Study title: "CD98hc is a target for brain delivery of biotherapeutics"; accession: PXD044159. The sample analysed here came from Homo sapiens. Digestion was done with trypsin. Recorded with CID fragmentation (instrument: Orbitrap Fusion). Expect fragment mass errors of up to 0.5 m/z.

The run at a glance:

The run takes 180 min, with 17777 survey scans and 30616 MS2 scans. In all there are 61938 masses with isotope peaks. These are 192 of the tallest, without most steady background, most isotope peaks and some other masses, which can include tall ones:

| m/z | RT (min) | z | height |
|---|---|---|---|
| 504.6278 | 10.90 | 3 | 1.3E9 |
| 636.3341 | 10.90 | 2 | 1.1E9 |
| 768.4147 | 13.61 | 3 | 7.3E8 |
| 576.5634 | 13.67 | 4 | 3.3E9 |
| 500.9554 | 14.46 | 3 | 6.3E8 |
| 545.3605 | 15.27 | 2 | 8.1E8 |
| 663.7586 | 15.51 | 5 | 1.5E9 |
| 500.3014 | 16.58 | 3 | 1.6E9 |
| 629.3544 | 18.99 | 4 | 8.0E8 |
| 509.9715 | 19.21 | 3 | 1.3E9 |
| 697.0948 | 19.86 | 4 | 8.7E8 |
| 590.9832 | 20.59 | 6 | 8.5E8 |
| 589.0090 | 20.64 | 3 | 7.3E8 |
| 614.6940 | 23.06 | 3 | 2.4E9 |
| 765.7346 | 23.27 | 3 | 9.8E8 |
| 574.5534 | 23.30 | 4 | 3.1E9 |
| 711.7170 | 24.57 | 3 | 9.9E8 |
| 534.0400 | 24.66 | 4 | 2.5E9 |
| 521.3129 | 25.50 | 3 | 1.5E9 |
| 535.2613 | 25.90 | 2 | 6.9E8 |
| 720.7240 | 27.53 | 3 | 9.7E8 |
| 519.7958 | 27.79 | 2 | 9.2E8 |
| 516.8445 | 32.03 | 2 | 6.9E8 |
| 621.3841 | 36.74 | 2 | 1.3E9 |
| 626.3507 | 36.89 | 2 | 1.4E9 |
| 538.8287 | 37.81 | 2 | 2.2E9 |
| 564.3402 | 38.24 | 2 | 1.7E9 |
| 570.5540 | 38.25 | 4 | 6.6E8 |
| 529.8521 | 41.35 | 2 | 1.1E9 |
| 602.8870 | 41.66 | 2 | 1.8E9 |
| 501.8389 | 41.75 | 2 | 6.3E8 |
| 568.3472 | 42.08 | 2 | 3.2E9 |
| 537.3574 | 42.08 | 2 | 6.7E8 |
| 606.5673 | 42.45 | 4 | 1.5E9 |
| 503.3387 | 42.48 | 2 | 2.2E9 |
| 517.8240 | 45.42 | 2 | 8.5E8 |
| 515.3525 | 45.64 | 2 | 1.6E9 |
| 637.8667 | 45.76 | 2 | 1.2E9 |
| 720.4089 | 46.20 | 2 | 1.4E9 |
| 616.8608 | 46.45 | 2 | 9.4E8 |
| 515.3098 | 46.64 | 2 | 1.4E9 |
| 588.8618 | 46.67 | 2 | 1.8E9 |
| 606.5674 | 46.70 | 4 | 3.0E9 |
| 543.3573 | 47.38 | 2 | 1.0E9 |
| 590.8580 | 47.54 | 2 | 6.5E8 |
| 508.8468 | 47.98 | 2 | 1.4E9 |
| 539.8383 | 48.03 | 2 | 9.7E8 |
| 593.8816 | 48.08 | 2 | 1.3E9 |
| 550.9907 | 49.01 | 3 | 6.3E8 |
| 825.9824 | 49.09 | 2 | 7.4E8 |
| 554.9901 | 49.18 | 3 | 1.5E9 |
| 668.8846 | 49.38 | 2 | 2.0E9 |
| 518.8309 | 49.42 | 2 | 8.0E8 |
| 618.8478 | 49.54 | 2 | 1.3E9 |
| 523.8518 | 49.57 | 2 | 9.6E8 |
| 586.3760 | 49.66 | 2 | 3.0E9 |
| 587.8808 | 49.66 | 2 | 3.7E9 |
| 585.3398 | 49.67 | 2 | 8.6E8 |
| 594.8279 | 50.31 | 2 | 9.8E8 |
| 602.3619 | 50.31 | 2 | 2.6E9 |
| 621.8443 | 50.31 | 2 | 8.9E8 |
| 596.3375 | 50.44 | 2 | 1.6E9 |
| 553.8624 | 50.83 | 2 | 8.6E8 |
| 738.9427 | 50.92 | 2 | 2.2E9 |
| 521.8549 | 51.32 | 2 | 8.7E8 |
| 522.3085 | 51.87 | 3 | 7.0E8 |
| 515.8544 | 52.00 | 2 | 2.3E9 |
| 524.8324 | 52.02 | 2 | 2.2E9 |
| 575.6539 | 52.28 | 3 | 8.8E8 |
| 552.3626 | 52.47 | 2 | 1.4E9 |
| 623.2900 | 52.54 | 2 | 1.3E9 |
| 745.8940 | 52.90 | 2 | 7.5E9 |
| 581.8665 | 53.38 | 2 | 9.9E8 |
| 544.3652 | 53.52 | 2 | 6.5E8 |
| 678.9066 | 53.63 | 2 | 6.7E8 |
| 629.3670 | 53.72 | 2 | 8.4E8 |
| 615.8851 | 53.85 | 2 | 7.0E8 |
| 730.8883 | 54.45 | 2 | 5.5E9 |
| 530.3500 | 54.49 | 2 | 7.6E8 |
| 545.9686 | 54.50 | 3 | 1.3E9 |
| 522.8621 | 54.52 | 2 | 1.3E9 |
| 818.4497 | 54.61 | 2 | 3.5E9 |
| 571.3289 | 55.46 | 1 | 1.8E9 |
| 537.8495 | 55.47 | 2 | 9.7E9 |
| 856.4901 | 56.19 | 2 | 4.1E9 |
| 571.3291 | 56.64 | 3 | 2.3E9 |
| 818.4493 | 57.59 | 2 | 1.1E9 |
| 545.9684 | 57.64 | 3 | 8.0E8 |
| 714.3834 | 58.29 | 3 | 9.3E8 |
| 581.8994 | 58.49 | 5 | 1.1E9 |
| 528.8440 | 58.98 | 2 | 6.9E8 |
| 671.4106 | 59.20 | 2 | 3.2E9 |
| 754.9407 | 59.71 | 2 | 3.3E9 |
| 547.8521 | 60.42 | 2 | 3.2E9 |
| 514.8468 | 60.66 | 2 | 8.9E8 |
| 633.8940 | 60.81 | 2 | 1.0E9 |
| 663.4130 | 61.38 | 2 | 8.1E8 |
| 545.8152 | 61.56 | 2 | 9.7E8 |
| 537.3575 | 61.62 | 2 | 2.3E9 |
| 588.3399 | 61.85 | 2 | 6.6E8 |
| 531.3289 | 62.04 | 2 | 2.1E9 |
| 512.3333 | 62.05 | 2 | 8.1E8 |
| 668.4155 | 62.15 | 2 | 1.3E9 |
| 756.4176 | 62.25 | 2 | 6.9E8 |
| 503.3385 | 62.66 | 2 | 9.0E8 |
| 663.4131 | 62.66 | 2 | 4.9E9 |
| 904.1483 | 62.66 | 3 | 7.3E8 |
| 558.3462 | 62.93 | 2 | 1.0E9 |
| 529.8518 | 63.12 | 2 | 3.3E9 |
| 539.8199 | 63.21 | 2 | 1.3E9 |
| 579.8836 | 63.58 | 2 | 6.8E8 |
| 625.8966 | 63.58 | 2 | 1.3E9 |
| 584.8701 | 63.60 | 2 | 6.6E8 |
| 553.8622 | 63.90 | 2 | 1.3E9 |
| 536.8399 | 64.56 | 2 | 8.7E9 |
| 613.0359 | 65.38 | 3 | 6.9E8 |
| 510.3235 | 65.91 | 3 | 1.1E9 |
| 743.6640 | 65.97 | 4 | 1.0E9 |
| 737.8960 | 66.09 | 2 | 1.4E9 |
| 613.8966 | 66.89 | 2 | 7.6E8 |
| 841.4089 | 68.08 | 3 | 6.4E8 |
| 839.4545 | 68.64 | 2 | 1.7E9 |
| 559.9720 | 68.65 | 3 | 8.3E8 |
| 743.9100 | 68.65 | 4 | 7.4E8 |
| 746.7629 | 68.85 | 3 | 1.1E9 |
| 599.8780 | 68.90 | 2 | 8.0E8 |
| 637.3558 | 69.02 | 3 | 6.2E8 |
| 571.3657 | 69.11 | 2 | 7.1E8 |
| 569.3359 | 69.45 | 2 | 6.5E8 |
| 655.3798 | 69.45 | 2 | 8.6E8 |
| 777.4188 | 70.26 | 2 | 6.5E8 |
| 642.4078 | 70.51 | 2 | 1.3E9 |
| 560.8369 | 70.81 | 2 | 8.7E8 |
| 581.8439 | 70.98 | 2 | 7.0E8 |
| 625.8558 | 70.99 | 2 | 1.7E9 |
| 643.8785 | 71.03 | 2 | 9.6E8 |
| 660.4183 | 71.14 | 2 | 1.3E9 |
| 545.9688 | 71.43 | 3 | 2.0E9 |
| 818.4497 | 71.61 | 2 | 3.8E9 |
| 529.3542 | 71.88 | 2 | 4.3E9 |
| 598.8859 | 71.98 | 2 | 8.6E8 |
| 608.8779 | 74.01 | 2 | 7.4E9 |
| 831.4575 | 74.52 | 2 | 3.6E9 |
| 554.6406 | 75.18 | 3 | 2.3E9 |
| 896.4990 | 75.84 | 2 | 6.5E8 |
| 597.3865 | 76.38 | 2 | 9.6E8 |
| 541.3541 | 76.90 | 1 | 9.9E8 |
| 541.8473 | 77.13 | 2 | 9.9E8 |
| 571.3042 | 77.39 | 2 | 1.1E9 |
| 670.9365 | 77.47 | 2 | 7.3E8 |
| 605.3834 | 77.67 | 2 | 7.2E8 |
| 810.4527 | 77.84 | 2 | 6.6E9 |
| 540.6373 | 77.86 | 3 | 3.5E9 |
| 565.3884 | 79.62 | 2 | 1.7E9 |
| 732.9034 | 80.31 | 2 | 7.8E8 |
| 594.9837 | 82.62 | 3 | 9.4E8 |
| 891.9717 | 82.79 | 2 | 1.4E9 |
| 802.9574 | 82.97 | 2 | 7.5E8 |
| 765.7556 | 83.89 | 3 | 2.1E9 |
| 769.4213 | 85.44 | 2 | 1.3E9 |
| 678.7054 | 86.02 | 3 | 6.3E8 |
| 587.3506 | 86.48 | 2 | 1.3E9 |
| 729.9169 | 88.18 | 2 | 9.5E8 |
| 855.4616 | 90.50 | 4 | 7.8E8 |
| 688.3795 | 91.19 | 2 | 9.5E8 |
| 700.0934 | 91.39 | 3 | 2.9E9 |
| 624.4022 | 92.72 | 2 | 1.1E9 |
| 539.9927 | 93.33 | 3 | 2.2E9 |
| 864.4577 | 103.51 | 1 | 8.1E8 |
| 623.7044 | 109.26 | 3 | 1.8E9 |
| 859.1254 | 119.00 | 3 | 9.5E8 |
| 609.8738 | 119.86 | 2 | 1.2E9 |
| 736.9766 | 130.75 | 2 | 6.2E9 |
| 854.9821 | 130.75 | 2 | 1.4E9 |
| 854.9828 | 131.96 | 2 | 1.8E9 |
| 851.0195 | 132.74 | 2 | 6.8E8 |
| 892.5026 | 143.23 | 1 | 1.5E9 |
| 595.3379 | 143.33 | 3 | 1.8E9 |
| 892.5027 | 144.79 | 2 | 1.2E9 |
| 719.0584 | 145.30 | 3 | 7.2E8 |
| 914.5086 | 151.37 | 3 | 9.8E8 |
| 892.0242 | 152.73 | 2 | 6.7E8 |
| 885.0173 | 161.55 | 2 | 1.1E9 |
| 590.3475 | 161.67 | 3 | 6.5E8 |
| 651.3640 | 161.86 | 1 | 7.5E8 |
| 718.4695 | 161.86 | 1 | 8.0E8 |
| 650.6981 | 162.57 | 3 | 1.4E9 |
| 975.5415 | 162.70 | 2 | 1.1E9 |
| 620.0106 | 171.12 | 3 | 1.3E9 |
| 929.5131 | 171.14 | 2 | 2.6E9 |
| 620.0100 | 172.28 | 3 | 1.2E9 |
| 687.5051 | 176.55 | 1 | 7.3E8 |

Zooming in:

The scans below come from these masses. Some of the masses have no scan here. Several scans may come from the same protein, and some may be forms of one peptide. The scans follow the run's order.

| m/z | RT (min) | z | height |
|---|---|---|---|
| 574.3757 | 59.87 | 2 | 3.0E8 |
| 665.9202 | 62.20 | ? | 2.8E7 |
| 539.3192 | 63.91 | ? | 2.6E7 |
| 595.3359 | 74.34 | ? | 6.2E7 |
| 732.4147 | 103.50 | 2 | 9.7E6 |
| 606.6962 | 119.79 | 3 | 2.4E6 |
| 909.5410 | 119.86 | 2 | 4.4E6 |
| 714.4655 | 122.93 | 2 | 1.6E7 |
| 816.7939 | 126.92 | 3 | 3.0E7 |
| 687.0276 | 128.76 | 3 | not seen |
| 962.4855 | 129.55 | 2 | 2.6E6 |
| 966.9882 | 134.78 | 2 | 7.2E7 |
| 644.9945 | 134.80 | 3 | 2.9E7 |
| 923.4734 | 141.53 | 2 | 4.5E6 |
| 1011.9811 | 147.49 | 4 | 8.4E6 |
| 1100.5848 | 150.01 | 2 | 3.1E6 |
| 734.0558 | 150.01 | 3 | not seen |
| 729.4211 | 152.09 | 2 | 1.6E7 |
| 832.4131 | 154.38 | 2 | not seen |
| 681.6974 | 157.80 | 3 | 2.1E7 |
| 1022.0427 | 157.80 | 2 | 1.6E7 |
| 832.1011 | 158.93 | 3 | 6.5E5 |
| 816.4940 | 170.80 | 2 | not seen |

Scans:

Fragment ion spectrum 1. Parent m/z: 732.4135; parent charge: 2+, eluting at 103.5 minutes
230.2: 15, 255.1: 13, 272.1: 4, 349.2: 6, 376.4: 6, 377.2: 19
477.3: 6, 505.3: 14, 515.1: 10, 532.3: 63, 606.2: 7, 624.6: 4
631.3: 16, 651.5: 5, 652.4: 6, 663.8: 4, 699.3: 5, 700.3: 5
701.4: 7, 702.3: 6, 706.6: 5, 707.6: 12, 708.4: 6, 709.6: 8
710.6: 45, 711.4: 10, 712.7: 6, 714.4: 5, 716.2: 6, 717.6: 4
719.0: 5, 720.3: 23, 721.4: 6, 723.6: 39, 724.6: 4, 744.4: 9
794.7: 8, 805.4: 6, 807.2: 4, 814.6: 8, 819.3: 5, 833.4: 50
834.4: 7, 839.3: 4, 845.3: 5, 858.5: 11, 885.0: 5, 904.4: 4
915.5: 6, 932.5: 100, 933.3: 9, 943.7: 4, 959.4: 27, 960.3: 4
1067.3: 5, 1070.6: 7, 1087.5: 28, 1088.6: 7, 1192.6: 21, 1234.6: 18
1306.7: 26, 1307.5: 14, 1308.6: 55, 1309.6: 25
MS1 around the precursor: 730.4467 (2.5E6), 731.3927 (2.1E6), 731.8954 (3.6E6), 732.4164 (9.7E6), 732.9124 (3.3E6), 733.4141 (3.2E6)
Ranking:
1. [TMT6plex]-FQTNLVPYPR | very strong, 99%
Peak identities: y_2-NH3 (255.1), y_2 (272.1), a_1 (349.2), b_1 (377.2), a_2 (477.3), b_2 (505.3), y_4-NH3 (515.1), y_4 (532.3), b_3 (606.2), y_5 (631.3), b_4 (720.3), b_4 isotope (721.4), p-H2O++ (723.6), y_6 (744.4), a_5 (805.4), b_5 (833.4), b_5 isotope (834.4), y_7 (858.5), b_6-NH3 (915.5), b_6 (932.5), b_6 isotope (933.3), y_8 (959.4), y_8 isotope (960.3), y_9-NH3 (1070.6), y_9 (1087.5), y_9 isotope (1088.6), b_8 (1192.6)

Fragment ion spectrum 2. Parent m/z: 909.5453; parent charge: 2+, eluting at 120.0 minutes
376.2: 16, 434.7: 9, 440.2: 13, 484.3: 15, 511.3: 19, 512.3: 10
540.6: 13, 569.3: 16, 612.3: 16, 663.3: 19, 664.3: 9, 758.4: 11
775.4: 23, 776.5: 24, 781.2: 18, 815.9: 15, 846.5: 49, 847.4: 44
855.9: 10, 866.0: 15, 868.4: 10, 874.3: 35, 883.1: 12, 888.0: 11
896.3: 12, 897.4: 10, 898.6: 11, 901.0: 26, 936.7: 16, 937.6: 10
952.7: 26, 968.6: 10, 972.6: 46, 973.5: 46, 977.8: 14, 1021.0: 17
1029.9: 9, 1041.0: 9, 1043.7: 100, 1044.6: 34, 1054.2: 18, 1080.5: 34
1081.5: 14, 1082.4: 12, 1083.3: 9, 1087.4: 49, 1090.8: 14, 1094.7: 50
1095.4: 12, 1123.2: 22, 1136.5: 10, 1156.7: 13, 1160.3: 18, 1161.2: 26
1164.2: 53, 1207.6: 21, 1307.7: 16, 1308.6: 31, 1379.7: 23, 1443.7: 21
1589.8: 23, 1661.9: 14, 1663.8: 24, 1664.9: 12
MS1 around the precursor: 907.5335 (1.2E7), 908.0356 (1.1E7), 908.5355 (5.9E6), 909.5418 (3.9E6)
Ranking:
1. [TMT6plex]-PLATYAPVISAEK[TMT6plex] | very strong, 99%
Peak identities: y_1 (376.2), b_2 (440.2), b_3 (511.3), b_4 (612.3), y_4 (663.3), y_4 isotope (664.3), y_5-H2O or b_5-NH3 (758.4), b_5 (775.4), y_5 (776.5), b_6 (846.5), y_7 (972.6), y_8 (1043.7), y_8 isotope (1044.6), y_10 (1307.7)

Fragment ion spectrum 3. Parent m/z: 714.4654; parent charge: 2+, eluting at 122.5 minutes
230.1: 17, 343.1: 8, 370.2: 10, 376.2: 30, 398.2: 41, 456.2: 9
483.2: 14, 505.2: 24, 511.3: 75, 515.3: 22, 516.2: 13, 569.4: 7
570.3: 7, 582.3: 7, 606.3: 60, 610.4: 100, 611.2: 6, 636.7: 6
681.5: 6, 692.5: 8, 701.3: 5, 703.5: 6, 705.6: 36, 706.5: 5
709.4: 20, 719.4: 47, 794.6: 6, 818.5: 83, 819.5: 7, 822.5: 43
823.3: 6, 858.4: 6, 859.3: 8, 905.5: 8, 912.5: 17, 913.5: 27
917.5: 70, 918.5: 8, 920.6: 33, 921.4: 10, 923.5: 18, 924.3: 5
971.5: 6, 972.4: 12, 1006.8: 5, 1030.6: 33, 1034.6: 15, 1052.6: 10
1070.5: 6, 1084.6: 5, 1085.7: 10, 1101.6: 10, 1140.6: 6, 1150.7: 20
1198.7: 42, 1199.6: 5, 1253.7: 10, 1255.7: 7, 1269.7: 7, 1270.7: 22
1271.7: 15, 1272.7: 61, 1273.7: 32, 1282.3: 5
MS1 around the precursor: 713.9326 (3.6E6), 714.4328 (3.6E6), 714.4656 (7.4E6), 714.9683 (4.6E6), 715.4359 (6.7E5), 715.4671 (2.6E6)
Ranking:
1. [TMT6plex]-PALVVLTEK[TMT6plex] | very strong, 99%
Peak identities: a_2 (370.2), y_1 (376.2), b_2 (398.2), a_3 (483.2), y_2 (505.2), b_3 (511.3), a_4 (582.3), y_3 (606.3), b_4 (610.4), b_4 isotope (611.2), a_5 (681.5), y_4-H2O (701.3), p-H2O++ (705.6), b_5 (709.4), y_4 (719.4), a_6 (794.6), y_5 (818.5), y_5 isotope (819.5), b_6 (822.5), b_6 isotope (823.3), b_7-H2O (905.5), y_6 (917.5), y_6 isotope (918.5), b_7 (923.5), b_7 isotope (924.3), y_7 (1030.6), b_8-H2O (1034.6), b_8 (1052.6), y_8-NH3 (1084.6), y_8 (1101.6)

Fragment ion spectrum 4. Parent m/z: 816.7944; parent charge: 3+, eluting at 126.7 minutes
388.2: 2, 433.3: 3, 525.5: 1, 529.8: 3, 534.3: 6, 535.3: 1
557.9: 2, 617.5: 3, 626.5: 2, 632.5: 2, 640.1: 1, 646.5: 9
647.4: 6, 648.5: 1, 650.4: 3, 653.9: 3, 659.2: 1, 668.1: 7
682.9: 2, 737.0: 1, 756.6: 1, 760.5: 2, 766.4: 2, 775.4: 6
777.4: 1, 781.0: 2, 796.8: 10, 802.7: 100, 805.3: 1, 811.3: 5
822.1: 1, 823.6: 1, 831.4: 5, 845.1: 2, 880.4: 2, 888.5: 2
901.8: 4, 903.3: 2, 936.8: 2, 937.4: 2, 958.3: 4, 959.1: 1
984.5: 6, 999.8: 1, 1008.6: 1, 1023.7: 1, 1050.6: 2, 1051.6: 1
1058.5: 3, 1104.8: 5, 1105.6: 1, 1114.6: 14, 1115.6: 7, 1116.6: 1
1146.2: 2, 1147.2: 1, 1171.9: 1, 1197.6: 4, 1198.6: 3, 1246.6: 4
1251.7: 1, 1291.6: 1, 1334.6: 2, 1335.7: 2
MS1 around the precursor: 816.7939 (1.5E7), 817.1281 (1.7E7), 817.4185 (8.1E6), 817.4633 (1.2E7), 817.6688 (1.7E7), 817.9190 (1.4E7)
Ranking:
1. [TMT6plex]-TGTYRQ[Deamidated]LFHPEQLITGK[TMT6plex] | moderate, 75%
2. [TMT6plex]-TGTYR[Deamidated]QLFHPEQLITGK[TMT6plex] | very weak, 20%
Too few site-determining ions to place the modification firmly.
Peak identities (first sequence): y_2 (433.3), y_3 (534.3), y_3 isotope (535.3), y_8++ (557.9), y_9-H2O++ (617.5), y_9++ (626.5), b_9++ (668.1), y_5 (760.5), b_11++ (781.0), b_14++ (958.3), y_8 (1114.6), y_8 isotope (1115.6), b_8 (1197.6), b_8 isotope (1198.6), y_9 (1251.7)

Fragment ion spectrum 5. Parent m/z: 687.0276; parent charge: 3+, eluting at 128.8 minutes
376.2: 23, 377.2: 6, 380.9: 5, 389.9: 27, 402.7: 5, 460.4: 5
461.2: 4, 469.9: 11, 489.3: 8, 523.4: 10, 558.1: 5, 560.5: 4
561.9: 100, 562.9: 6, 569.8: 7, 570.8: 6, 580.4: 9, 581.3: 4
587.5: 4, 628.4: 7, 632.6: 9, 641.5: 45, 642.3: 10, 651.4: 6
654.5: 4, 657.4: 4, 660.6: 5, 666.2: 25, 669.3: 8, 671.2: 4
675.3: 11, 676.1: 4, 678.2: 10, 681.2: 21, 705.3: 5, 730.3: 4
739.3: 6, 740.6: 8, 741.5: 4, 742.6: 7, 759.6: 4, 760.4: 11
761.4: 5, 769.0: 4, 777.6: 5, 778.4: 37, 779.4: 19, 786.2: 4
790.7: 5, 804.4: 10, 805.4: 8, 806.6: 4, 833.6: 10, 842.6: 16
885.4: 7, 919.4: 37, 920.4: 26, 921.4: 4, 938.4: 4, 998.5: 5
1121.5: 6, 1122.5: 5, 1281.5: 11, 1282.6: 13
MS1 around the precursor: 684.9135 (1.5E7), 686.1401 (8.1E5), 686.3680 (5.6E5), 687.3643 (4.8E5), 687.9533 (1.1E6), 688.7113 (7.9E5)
Ranking:
1. [TMT6plex]-SIQFVDW[Oxidation]C[Carbamidomethyl]PTGFK[TMT6plex] | strong, 90%
Peak identities: y_1 (376.2), y_1 isotope (377.2), y_5++ (389.9), y_6++ (469.9), y_2 (523.4), y_3 (580.4), y_3 isotope (581.3), y_8++ (628.4), b_8++ (641.5), y_9++ (678.2), b_4 (705.3), b_10++ (740.6), y_5-H2O (760.4), y_5 (778.4), y_5 isotope (779.4), b_5 (804.4), b_12++ (842.6), b_6 (919.4), b_6 isotope (920.4), y_6 (938.4), b_7 (1121.5), b_8 (1281.5)

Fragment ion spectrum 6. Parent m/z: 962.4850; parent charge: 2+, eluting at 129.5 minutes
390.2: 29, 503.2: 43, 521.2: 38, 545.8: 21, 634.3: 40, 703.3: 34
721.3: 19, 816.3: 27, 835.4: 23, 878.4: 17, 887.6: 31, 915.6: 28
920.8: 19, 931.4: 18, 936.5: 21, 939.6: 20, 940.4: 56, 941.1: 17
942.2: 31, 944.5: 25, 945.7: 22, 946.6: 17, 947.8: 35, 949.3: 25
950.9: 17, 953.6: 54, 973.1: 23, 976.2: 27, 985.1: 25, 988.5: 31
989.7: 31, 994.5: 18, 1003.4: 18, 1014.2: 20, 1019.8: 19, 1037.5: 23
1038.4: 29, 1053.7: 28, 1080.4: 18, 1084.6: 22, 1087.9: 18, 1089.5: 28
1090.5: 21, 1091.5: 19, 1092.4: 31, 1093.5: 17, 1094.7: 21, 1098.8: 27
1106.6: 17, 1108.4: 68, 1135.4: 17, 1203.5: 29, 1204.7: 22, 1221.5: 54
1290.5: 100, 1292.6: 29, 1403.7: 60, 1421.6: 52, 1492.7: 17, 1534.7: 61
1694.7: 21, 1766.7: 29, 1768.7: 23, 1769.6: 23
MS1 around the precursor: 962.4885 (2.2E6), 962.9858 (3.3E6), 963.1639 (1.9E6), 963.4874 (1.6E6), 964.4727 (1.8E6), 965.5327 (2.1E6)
Ranking:
1. [TMT6plex]-C[Carbamidomethyl]MLSNTTAIAEAWAR | very strong, 99%
Peak identities: b_1 (390.2), y_4 (503.2), b_2 (521.2), b_3 (634.3), y_6 (703.3), b_4 (721.3), y_7 (816.3), b_5 (835.4), y_8 (887.6), b_6 (936.5), p-H2O++ (953.6), y_9 (988.5), b_7 (1037.5), y_10 (1089.5), y_10 isotope (1090.5), b_8 (1108.4), y_11 (1203.5), y_11 isotope (1204.7), b_9 (1221.5), y_12 (1290.5), b_10 (1292.6), y_13 (1403.7), b_11 (1421.6), b_12 (1492.7), y_14 (1534.7)

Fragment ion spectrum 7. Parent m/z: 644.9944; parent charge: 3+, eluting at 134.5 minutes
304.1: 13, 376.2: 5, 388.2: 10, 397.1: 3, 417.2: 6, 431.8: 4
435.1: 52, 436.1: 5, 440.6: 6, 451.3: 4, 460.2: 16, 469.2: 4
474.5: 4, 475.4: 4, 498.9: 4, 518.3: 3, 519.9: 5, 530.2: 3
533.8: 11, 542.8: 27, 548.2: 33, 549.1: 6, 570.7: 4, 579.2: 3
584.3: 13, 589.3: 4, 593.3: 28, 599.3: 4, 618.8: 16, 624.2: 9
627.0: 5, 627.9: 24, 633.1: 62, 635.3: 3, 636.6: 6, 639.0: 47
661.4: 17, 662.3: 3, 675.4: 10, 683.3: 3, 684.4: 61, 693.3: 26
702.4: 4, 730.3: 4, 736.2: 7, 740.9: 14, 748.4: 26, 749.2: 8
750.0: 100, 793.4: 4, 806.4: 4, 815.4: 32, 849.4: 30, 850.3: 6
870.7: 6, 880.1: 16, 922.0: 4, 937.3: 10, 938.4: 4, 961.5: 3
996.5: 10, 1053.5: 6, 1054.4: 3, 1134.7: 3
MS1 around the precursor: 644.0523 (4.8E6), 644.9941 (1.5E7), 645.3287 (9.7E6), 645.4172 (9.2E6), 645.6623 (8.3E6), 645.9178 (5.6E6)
Ranking:
1. [TMT6plex]-SFGGGTGSGFTSLLMER | very strong, 99%
Peak identities: y_2 (304.1), y_3 (435.1), y_3 isotope (436.1), b_8++ (440.6), b_9-H2O++ (460.2), b_9++ (469.2), y_8++ (498.9), y_4-H2O (530.2), b_10-H2O++ (533.8), b_10++ (542.8), y_4 (548.2), y_4 isotope (549.1), y_10++ (570.7), b_11-H2O++ (584.3), b_11++ (593.3), y_11++ (599.3), b_12-H2O++ (627.9), b_5 (635.3), p-H2O+++ (639.0), y_5 (661.4), y_5 isotope (662.3), b_13-H2O++ (684.4), b_13++ (693.3), y_6-H2O (730.3), b_14-H2O++ (740.9), y_6 (748.4), y_6 isotope (749.2), b_14++ (750.0), b_7 (793.4), b_15++ (815.4), y_7 (849.4), y_7 isotope (850.3), b_16++ (880.1), b_9 (937.3), b_9 isotope (938.4), y_8 (996.5), y_9 (1053.5), y_9 isotope (1054.4)

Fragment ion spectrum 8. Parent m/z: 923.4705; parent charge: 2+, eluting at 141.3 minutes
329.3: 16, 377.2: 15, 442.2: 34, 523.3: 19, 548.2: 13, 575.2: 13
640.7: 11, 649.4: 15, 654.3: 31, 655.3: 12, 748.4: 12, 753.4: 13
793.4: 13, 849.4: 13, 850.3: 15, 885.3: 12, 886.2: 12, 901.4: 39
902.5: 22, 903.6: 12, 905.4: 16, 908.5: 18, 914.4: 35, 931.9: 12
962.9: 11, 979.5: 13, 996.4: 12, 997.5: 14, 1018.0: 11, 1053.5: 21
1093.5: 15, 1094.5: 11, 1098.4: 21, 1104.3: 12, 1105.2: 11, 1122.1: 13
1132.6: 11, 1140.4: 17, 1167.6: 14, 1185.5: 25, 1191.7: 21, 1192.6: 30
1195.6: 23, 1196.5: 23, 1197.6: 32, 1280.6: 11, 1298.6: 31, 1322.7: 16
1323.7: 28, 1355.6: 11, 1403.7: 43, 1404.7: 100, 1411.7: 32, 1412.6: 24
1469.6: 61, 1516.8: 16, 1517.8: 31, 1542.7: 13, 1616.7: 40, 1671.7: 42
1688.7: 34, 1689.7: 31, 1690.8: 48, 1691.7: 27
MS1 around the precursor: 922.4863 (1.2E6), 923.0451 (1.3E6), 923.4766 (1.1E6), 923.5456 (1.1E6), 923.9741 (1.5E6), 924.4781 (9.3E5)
Relative to scan 7, the neutral mass is about 87.03 Da lighter. The peaks in common include scan 7's y_6, y_7, y_8 and y_9. Shifted by that mass: that scan's b_9 to 850.3 (b_8 here).
Ranking:
1. [TMT6plex]-FGGGTGSGFTSLLMER | very strong, 99%
Peak identities: b_1 (377.2), y_4 or b_4 (548.2), b_5 (649.4), y_6 (748.4), b_7 (793.4), y_7 (849.4), b_8 (850.3), p-H2O++ (914.4), b_9-H2O or y_8-NH3 (979.5), y_8 (996.4), b_9 (997.5), y_9 (1053.5), b_10 (1098.4), y_10 (1140.4), b_11 (1185.5), y_11 (1197.6), b_12-H2O or y_12-H2O (1280.6), y_12 (1298.6), y_13 (1355.6), b_13 (1411.7), y_14 (1412.6), y_15 (1469.6), b_14 (1542.7), b_15 (1671.7)

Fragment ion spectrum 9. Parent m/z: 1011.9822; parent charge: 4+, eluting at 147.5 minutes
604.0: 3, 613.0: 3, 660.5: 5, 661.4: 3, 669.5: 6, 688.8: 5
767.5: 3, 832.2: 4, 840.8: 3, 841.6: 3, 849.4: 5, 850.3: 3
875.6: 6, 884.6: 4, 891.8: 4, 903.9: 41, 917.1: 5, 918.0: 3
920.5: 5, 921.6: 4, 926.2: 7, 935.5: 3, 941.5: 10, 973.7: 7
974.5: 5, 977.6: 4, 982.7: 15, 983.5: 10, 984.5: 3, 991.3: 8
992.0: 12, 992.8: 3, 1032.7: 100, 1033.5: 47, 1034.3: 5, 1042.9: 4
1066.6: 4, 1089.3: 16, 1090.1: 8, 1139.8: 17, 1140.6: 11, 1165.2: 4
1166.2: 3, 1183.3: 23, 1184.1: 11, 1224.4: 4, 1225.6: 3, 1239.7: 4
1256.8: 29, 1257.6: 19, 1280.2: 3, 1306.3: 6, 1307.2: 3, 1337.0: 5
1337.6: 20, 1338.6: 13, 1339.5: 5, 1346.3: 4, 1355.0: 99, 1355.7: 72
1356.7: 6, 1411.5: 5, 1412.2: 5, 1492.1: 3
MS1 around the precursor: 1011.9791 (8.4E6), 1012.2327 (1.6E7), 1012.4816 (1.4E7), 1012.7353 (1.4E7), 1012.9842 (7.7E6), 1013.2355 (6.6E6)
Ranking: no reliable match

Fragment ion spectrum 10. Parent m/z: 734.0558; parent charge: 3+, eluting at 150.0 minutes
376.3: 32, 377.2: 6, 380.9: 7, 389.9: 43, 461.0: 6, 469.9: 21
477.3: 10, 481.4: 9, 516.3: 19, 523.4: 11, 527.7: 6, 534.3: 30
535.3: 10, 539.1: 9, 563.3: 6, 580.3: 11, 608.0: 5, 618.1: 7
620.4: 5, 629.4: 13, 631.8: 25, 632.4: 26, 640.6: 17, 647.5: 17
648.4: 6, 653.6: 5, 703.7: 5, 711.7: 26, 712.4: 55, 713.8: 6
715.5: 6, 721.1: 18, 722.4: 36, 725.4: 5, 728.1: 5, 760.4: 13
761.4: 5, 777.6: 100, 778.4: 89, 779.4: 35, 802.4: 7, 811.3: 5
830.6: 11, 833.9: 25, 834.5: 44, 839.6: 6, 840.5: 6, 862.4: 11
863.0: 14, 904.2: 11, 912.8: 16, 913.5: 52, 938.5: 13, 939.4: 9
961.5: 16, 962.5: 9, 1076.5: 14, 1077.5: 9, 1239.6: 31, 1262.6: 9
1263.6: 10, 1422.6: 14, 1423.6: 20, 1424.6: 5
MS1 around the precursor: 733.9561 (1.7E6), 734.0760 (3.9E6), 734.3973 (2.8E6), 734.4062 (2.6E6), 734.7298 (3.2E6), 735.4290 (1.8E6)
Relative to scan 5, this peptide measures about 141.08 Da heavier. Shared peaks include that scan's y_1, y_2, y_3, y_5, y_5++, y_6 and y_6++. Shifted by that mass, divided by the ion's charge: that scan's b_7 to 1262.6 (b_8 here), b_8 to 1422.6 (b_9 here), b_8++ to 711.7 (b_9++ here), b_12++ to 912.8 (b_13++ here).
Ranking:
1. [TMT6plex]-R[Deamidated]SIQFVDWC[Carbamidomethyl]PTGFK[TMT6plex] | weak, 55%
2. [TMT6plex]-RSIQ[Deamidated]FVDWC[Carbamidomethyl]PTGFK[TMT6plex] | weak, 45%
Too few site-determining ions to place the modification firmly.
Peak identities (first sequence): y_1 (376.3), y_1 isotope (377.2), y_5++ (389.9), y_6++ (469.9), b_6++ (481.4), y_2 (523.4), b_7++ (539.1), y_3 (580.3), y_8++ (620.4), b_8++ (631.8), b_9++ (711.7), b_4 (715.5), p-H2O+++ (728.1), b_10++ or y_5-H2O (760.4), y_5 (778.4), y_5 isotope (779.4), b_12-H2O++ (830.6), a_5 (834.5), b_12++ (839.6), b_5 (862.4), b_13++ (912.8), y_6 (938.5), y_6 isotope (939.4), b_6 (961.5), b_6 isotope (962.5), b_7 (1076.5), b_7 isotope (1077.5), y_8 (1239.6), b_8 (1262.6), b_9 (1422.6)

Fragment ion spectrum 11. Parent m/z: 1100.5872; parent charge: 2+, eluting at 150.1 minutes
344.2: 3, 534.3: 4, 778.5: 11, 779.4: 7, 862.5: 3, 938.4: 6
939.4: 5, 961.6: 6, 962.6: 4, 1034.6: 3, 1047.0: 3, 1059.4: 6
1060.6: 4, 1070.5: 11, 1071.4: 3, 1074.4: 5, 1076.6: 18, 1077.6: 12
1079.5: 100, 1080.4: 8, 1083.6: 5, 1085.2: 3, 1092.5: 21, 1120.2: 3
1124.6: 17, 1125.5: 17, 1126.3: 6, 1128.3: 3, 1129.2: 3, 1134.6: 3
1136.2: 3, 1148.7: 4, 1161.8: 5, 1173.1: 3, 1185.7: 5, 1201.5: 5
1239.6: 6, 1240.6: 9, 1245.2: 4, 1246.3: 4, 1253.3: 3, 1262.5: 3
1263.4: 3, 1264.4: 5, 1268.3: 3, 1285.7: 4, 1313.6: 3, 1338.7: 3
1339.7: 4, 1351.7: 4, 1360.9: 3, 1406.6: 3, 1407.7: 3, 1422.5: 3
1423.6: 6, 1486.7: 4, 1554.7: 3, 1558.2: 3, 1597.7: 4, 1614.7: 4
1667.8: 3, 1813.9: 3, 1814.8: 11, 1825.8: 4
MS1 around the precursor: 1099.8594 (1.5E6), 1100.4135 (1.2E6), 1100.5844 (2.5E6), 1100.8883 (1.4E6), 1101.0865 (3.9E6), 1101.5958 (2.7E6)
Ranking:
1. [TMT6plex]-RSIQ[Deamidated]FVDWC[Carbamidomethyl]PTGFK[TMT6plex] | very weak, 30%
Peak identities: y_5 (778.5), y_5 isotope (779.4), b_5 (862.5), y_6 (938.4), y_6 isotope (939.4), b_6 (961.6), b_6 isotope (962.6), b_7 (1076.6), b_7 isotope (1077.6), p-NH3++ (1092.5), y_7 (1124.6), y_8 (1239.6), b_8 (1262.5), y_9 (1338.7), y_11-NH3 (1597.7), y_11 (1614.7), y_13 (1814.8)

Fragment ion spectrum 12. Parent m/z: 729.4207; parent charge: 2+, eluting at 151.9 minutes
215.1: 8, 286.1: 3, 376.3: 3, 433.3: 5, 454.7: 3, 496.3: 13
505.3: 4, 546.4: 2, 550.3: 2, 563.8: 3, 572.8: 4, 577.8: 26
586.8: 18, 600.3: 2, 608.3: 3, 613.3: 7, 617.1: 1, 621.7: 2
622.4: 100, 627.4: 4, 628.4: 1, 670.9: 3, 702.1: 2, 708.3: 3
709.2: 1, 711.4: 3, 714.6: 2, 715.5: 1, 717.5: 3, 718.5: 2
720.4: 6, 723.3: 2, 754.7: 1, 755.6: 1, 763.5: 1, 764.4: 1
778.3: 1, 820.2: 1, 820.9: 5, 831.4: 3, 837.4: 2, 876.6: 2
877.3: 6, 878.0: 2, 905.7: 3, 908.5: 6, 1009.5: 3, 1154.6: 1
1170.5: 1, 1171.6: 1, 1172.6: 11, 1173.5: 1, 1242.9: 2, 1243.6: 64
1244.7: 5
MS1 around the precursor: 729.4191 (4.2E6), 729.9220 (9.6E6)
Ranking:
1. [TMT6plex]-IHFPLATYAPV | very strong, 99%
Peak identities: y_2 (215.1), y_3 (286.1), b_6++ (454.7), b_7-H2O++ (496.3), b_8-H2O++ (577.8), b_8++ (586.8), b_9++ (622.4), b_3 (627.4), b_3 isotope (628.4), p-H2O++ (720.4), y_8 (831.4), b_5 (837.4), b_6 (908.5), b_7 (1009.5), b_8-H2O (1154.6), b_8 (1172.6), b_8 isotope (1173.5), b_9 (1243.6), b_9 isotope (1244.7)

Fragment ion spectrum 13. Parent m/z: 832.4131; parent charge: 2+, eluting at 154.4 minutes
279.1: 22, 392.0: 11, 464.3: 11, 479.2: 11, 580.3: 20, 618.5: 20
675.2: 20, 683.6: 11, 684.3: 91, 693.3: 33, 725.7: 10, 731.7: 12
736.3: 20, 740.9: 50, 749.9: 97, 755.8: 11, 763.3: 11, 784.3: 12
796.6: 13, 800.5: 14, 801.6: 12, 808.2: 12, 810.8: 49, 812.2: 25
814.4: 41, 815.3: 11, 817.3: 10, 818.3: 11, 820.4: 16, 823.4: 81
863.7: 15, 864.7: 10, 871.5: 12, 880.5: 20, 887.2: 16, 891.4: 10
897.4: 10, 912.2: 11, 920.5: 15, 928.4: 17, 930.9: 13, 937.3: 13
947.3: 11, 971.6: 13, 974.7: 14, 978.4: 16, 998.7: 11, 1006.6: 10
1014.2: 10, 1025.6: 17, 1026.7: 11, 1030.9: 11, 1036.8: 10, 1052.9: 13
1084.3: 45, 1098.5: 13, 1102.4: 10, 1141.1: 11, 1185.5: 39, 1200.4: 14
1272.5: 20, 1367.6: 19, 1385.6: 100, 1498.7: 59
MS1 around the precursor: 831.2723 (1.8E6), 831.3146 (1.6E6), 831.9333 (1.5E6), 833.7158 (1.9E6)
Relative to scan 7, this peptide measures about 269.15 Da lighter. The peaks in common include scan 7's b_9. Moved by the same mass: scan 7's y_4 to 279.1 (y_2 here), y_5 to 392.0 (y_3 here), y_6 to 479.2 (y_4 here), y_7 to 580.3 (y_5 here), y_9 to 784.3 (y_7 here).
Ranking:
1. [TMT6plex]-SFGGGTGSGFTSLLM[Oxidation] | very strong, 99%
Peak identities: y_2 (279.1), y_3 (392.0), b_2 (464.3), y_4 (479.2), y_5 (580.3), b_6 (736.3), y_7 (784.3), p-H2O++ (823.4), y_8 (871.5), b_8 (880.5), y_9 (928.4), b_9 (937.3), b_10 (1084.3), b_11 (1185.5), y_13 (1200.4), b_12 (1272.5), b_13-H2O (1367.6), b_13 (1385.6), b_14 (1498.7)

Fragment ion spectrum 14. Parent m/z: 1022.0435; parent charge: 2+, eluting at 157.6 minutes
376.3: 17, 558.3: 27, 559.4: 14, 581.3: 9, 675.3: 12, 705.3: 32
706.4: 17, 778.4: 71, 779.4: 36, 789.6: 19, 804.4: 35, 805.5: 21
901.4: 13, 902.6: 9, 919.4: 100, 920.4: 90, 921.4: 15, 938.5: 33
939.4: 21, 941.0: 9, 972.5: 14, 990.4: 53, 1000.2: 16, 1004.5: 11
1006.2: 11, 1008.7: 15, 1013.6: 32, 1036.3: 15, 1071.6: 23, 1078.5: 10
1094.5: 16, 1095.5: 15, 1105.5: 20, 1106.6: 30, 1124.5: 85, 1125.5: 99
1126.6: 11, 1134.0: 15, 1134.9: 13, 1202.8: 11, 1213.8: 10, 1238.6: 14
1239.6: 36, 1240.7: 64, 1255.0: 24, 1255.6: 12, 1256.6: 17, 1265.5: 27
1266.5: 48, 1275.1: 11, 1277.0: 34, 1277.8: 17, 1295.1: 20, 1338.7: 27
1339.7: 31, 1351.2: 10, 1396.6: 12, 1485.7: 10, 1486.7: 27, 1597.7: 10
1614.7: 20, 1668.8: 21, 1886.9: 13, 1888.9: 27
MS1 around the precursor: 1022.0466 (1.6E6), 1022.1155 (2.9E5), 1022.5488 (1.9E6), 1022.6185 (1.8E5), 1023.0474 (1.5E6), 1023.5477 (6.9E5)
Compared with scan 5, this peptide measures about 15.99 Da lighter. Shared peaks include scan 5's b_4, b_5, b_6, y_1, y_5 and y_6. Moved by the same mass: scan 5's b_7 to 1105.5, b_8 to 1265.5.
Ranking:
1. [TMT6plex]-SIQFVDWC[Carbamidomethyl]PTGFK[TMT6plex] | very strong, 99%
Peak identities: y_1 (376.3), b_3 (558.3), b_4 (705.3), b_4 isotope (706.4), y_5 (778.4), y_5 isotope (779.4), b_5 (804.4), b_5 isotope (805.5), b_6-H2O (901.4), b_6-H2O isotope (902.6), b_6 (919.4), y_6 (938.5), y_6 isotope (939.4), b_7 (1105.5), y_7 (1124.5), y_8 (1239.6), b_8 (1265.5), y_9 (1338.7), y_10 (1485.7)

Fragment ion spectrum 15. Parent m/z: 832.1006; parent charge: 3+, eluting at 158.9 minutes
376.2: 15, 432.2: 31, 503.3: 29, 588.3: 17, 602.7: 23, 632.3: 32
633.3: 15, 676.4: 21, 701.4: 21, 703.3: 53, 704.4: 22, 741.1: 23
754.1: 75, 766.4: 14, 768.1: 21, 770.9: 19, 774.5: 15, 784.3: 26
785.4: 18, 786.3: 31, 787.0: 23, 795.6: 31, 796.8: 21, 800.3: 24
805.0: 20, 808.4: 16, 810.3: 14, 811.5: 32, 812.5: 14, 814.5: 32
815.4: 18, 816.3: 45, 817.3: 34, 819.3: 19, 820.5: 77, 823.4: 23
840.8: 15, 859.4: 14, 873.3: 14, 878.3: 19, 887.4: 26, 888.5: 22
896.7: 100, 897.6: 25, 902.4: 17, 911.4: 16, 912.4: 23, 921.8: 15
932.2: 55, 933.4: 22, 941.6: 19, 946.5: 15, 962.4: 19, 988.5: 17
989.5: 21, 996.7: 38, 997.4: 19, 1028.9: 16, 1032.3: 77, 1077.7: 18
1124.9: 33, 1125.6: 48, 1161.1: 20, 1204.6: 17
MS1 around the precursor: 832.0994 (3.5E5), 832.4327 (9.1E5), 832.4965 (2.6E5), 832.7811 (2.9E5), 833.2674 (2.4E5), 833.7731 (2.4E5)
Ranking:
1. [TMT6plex]-VQR[Deamidated]AVC[Carbamidomethyl]M[Oxidation]LSNTTAIAEAWAR | weak, 40%
2. [TMT6plex]-VQRAVC[Carbamidomethyl]M[Oxidation]LSN[Deamidated]TTAIAEAWAR | very weak, 35%
3. [TMT6plex]-VQ[Deamidated]RAVC[Carbamidomethyl]M[Oxidation]LSNTTAIAEAWAR | very weak, 10%
Too few site-determining ions to place the modification firmly.
Peak identities (first sequence): y_3 (432.2), y_4 (503.3), b_8++ or y_11++ (602.7), y_5 (632.3), y_5 isotope (633.3), y_6 (703.3), y_6 isotope (704.4), b_11++ (754.1), y_7 (816.3), y_8 (887.4), b_14++ (896.7), b_15++ (932.2), y_9 (988.5), b_16++ (996.7), b_17++ (1032.3), b_18++ (1124.9), b_8 (1204.6)

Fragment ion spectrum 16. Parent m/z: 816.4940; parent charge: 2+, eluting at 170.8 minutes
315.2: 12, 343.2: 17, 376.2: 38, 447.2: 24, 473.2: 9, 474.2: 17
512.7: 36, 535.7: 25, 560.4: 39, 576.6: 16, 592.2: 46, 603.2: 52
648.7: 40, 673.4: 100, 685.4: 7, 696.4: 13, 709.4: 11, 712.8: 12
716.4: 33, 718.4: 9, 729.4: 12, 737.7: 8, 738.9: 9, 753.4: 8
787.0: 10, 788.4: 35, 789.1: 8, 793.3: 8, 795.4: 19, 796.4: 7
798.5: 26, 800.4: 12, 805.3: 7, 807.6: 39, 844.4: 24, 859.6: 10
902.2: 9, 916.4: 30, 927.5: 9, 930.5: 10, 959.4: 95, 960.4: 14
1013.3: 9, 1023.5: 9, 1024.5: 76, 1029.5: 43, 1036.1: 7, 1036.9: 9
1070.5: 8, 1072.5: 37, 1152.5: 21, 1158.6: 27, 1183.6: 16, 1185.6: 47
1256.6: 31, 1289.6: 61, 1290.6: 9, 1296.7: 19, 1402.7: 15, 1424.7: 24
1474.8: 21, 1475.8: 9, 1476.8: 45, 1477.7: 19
Ranking:
1. [TMT6plex]-IMELQDILAK[TMT6plex] | very strong, 99%
Peak identities: a_1 (315.2), b_1 (343.2), y_1 (376.2), y_2 (447.2), b_2 (474.2), y_3 (560.4), b_3 (603.2), y_4 (673.4), b_4 (716.4), y_5 (788.4), p-H2O++ (807.6), b_5 (844.4), y_6 (916.4), b_6 (959.4), b_6 isotope (960.4), y_7 (1029.5), b_7 (1072.5), y_8 (1158.6), b_8 (1185.6), b_9 (1256.6), y_9 (1289.6), y_9 isotope (1290.6)

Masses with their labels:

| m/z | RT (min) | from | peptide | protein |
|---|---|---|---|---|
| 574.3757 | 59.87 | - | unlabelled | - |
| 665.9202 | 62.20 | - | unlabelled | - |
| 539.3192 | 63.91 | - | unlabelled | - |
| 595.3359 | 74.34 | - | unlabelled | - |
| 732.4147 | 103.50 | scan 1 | [TMT6plex]-FQTNLVPYPR | TUBA1B (or a close relative) |
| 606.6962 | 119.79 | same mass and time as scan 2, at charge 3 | [TMT6plex]-PLATYAPVISAEK[TMT6plex] | TUBA1B (or a close relative) |
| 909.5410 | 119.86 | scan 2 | [TMT6plex]-PLATYAPVISAEK[TMT6plex] | TUBA1B (or a close relative) |
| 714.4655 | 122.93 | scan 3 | [TMT6plex]-PALVVLTEK[TMT6plex] | SNTB1 |
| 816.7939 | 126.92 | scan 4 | [TMT6plex]-TGTYRQ[Deamidated]LFHPEQLITGK[TMT6plex] (site uncertain) | TUBA1B (or a close relative) |
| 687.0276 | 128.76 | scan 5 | [TMT6plex]-SIQFVDW[Oxidation]C[Carbamidomethyl]PTGFK[TMT6plex] | TUBA1B (or a close relative) |
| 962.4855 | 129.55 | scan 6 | [TMT6plex]-C[Carbamidomethyl]MLSNTTAIAEAWAR | TUBA1B (or a close relative) |
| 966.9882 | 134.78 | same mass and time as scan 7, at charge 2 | [TMT6plex]-SFGGGTGSGFTSLLMER | TUBA1B (or a close relative) |
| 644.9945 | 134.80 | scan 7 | [TMT6plex]-SFGGGTGSGFTSLLMER | TUBA1B (or a close relative) |
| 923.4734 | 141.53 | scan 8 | [TMT6plex]-FGGGTGSGFTSLLMER | TUBA1B (or a close relative) |
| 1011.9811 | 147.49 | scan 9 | unlabelled | - |
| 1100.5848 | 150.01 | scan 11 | [TMT6plex]-RSIQ[Deamidated]FVDWC[Carbamidomethyl]PTGFK[TMT6plex] (only a guess) | TUBA1B (or a close relative), if the peptide is right |
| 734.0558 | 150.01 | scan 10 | [TMT6plex]-R[Deamidated]SIQFVDWC[Carbamidomethyl]PTGFK[TMT6plex] (site uncertain) | TUBA1B (or a close relative) |
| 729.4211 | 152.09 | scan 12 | [TMT6plex]-IHFPLATYAPV | TUBA1B (or a close relative) |
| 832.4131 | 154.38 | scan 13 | [TMT6plex]-SFGGGTGSGFTSLLM[Oxidation] | TUBA1B (or a close relative) |
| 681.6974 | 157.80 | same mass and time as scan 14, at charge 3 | [TMT6plex]-SIQFVDWC[Carbamidomethyl]PTGFK[TMT6plex] | TUBA1B (or a close relative) |
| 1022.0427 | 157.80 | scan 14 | [TMT6plex]-SIQFVDWC[Carbamidomethyl]PTGFK[TMT6plex] | TUBA1B (or a close relative) |
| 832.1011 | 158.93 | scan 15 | [TMT6plex]-VQR[Deamidated]AVC[Carbamidomethyl]M[Oxidation]LSNTTAIAEAWAR (site uncertain) | TUBA1B (or a close relative) |
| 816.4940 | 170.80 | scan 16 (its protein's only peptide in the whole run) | [TMT6plex]-IMELQDILAK[TMT6plex] | NELL2 (rests on one peptide) |

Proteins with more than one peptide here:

- Scans 1, 2, 4, 5, 6, 7, 8, 10, 12, 13, 14 and 15: 11 peptides of Tubulin alpha-1B chain (TUBA1B, P68363). These scans cover residues 80-96, 140-156, 255-280, 339-352 and 371-390 of its 451 residues. Each could also come from a close relative. Scan 11 may belong here too.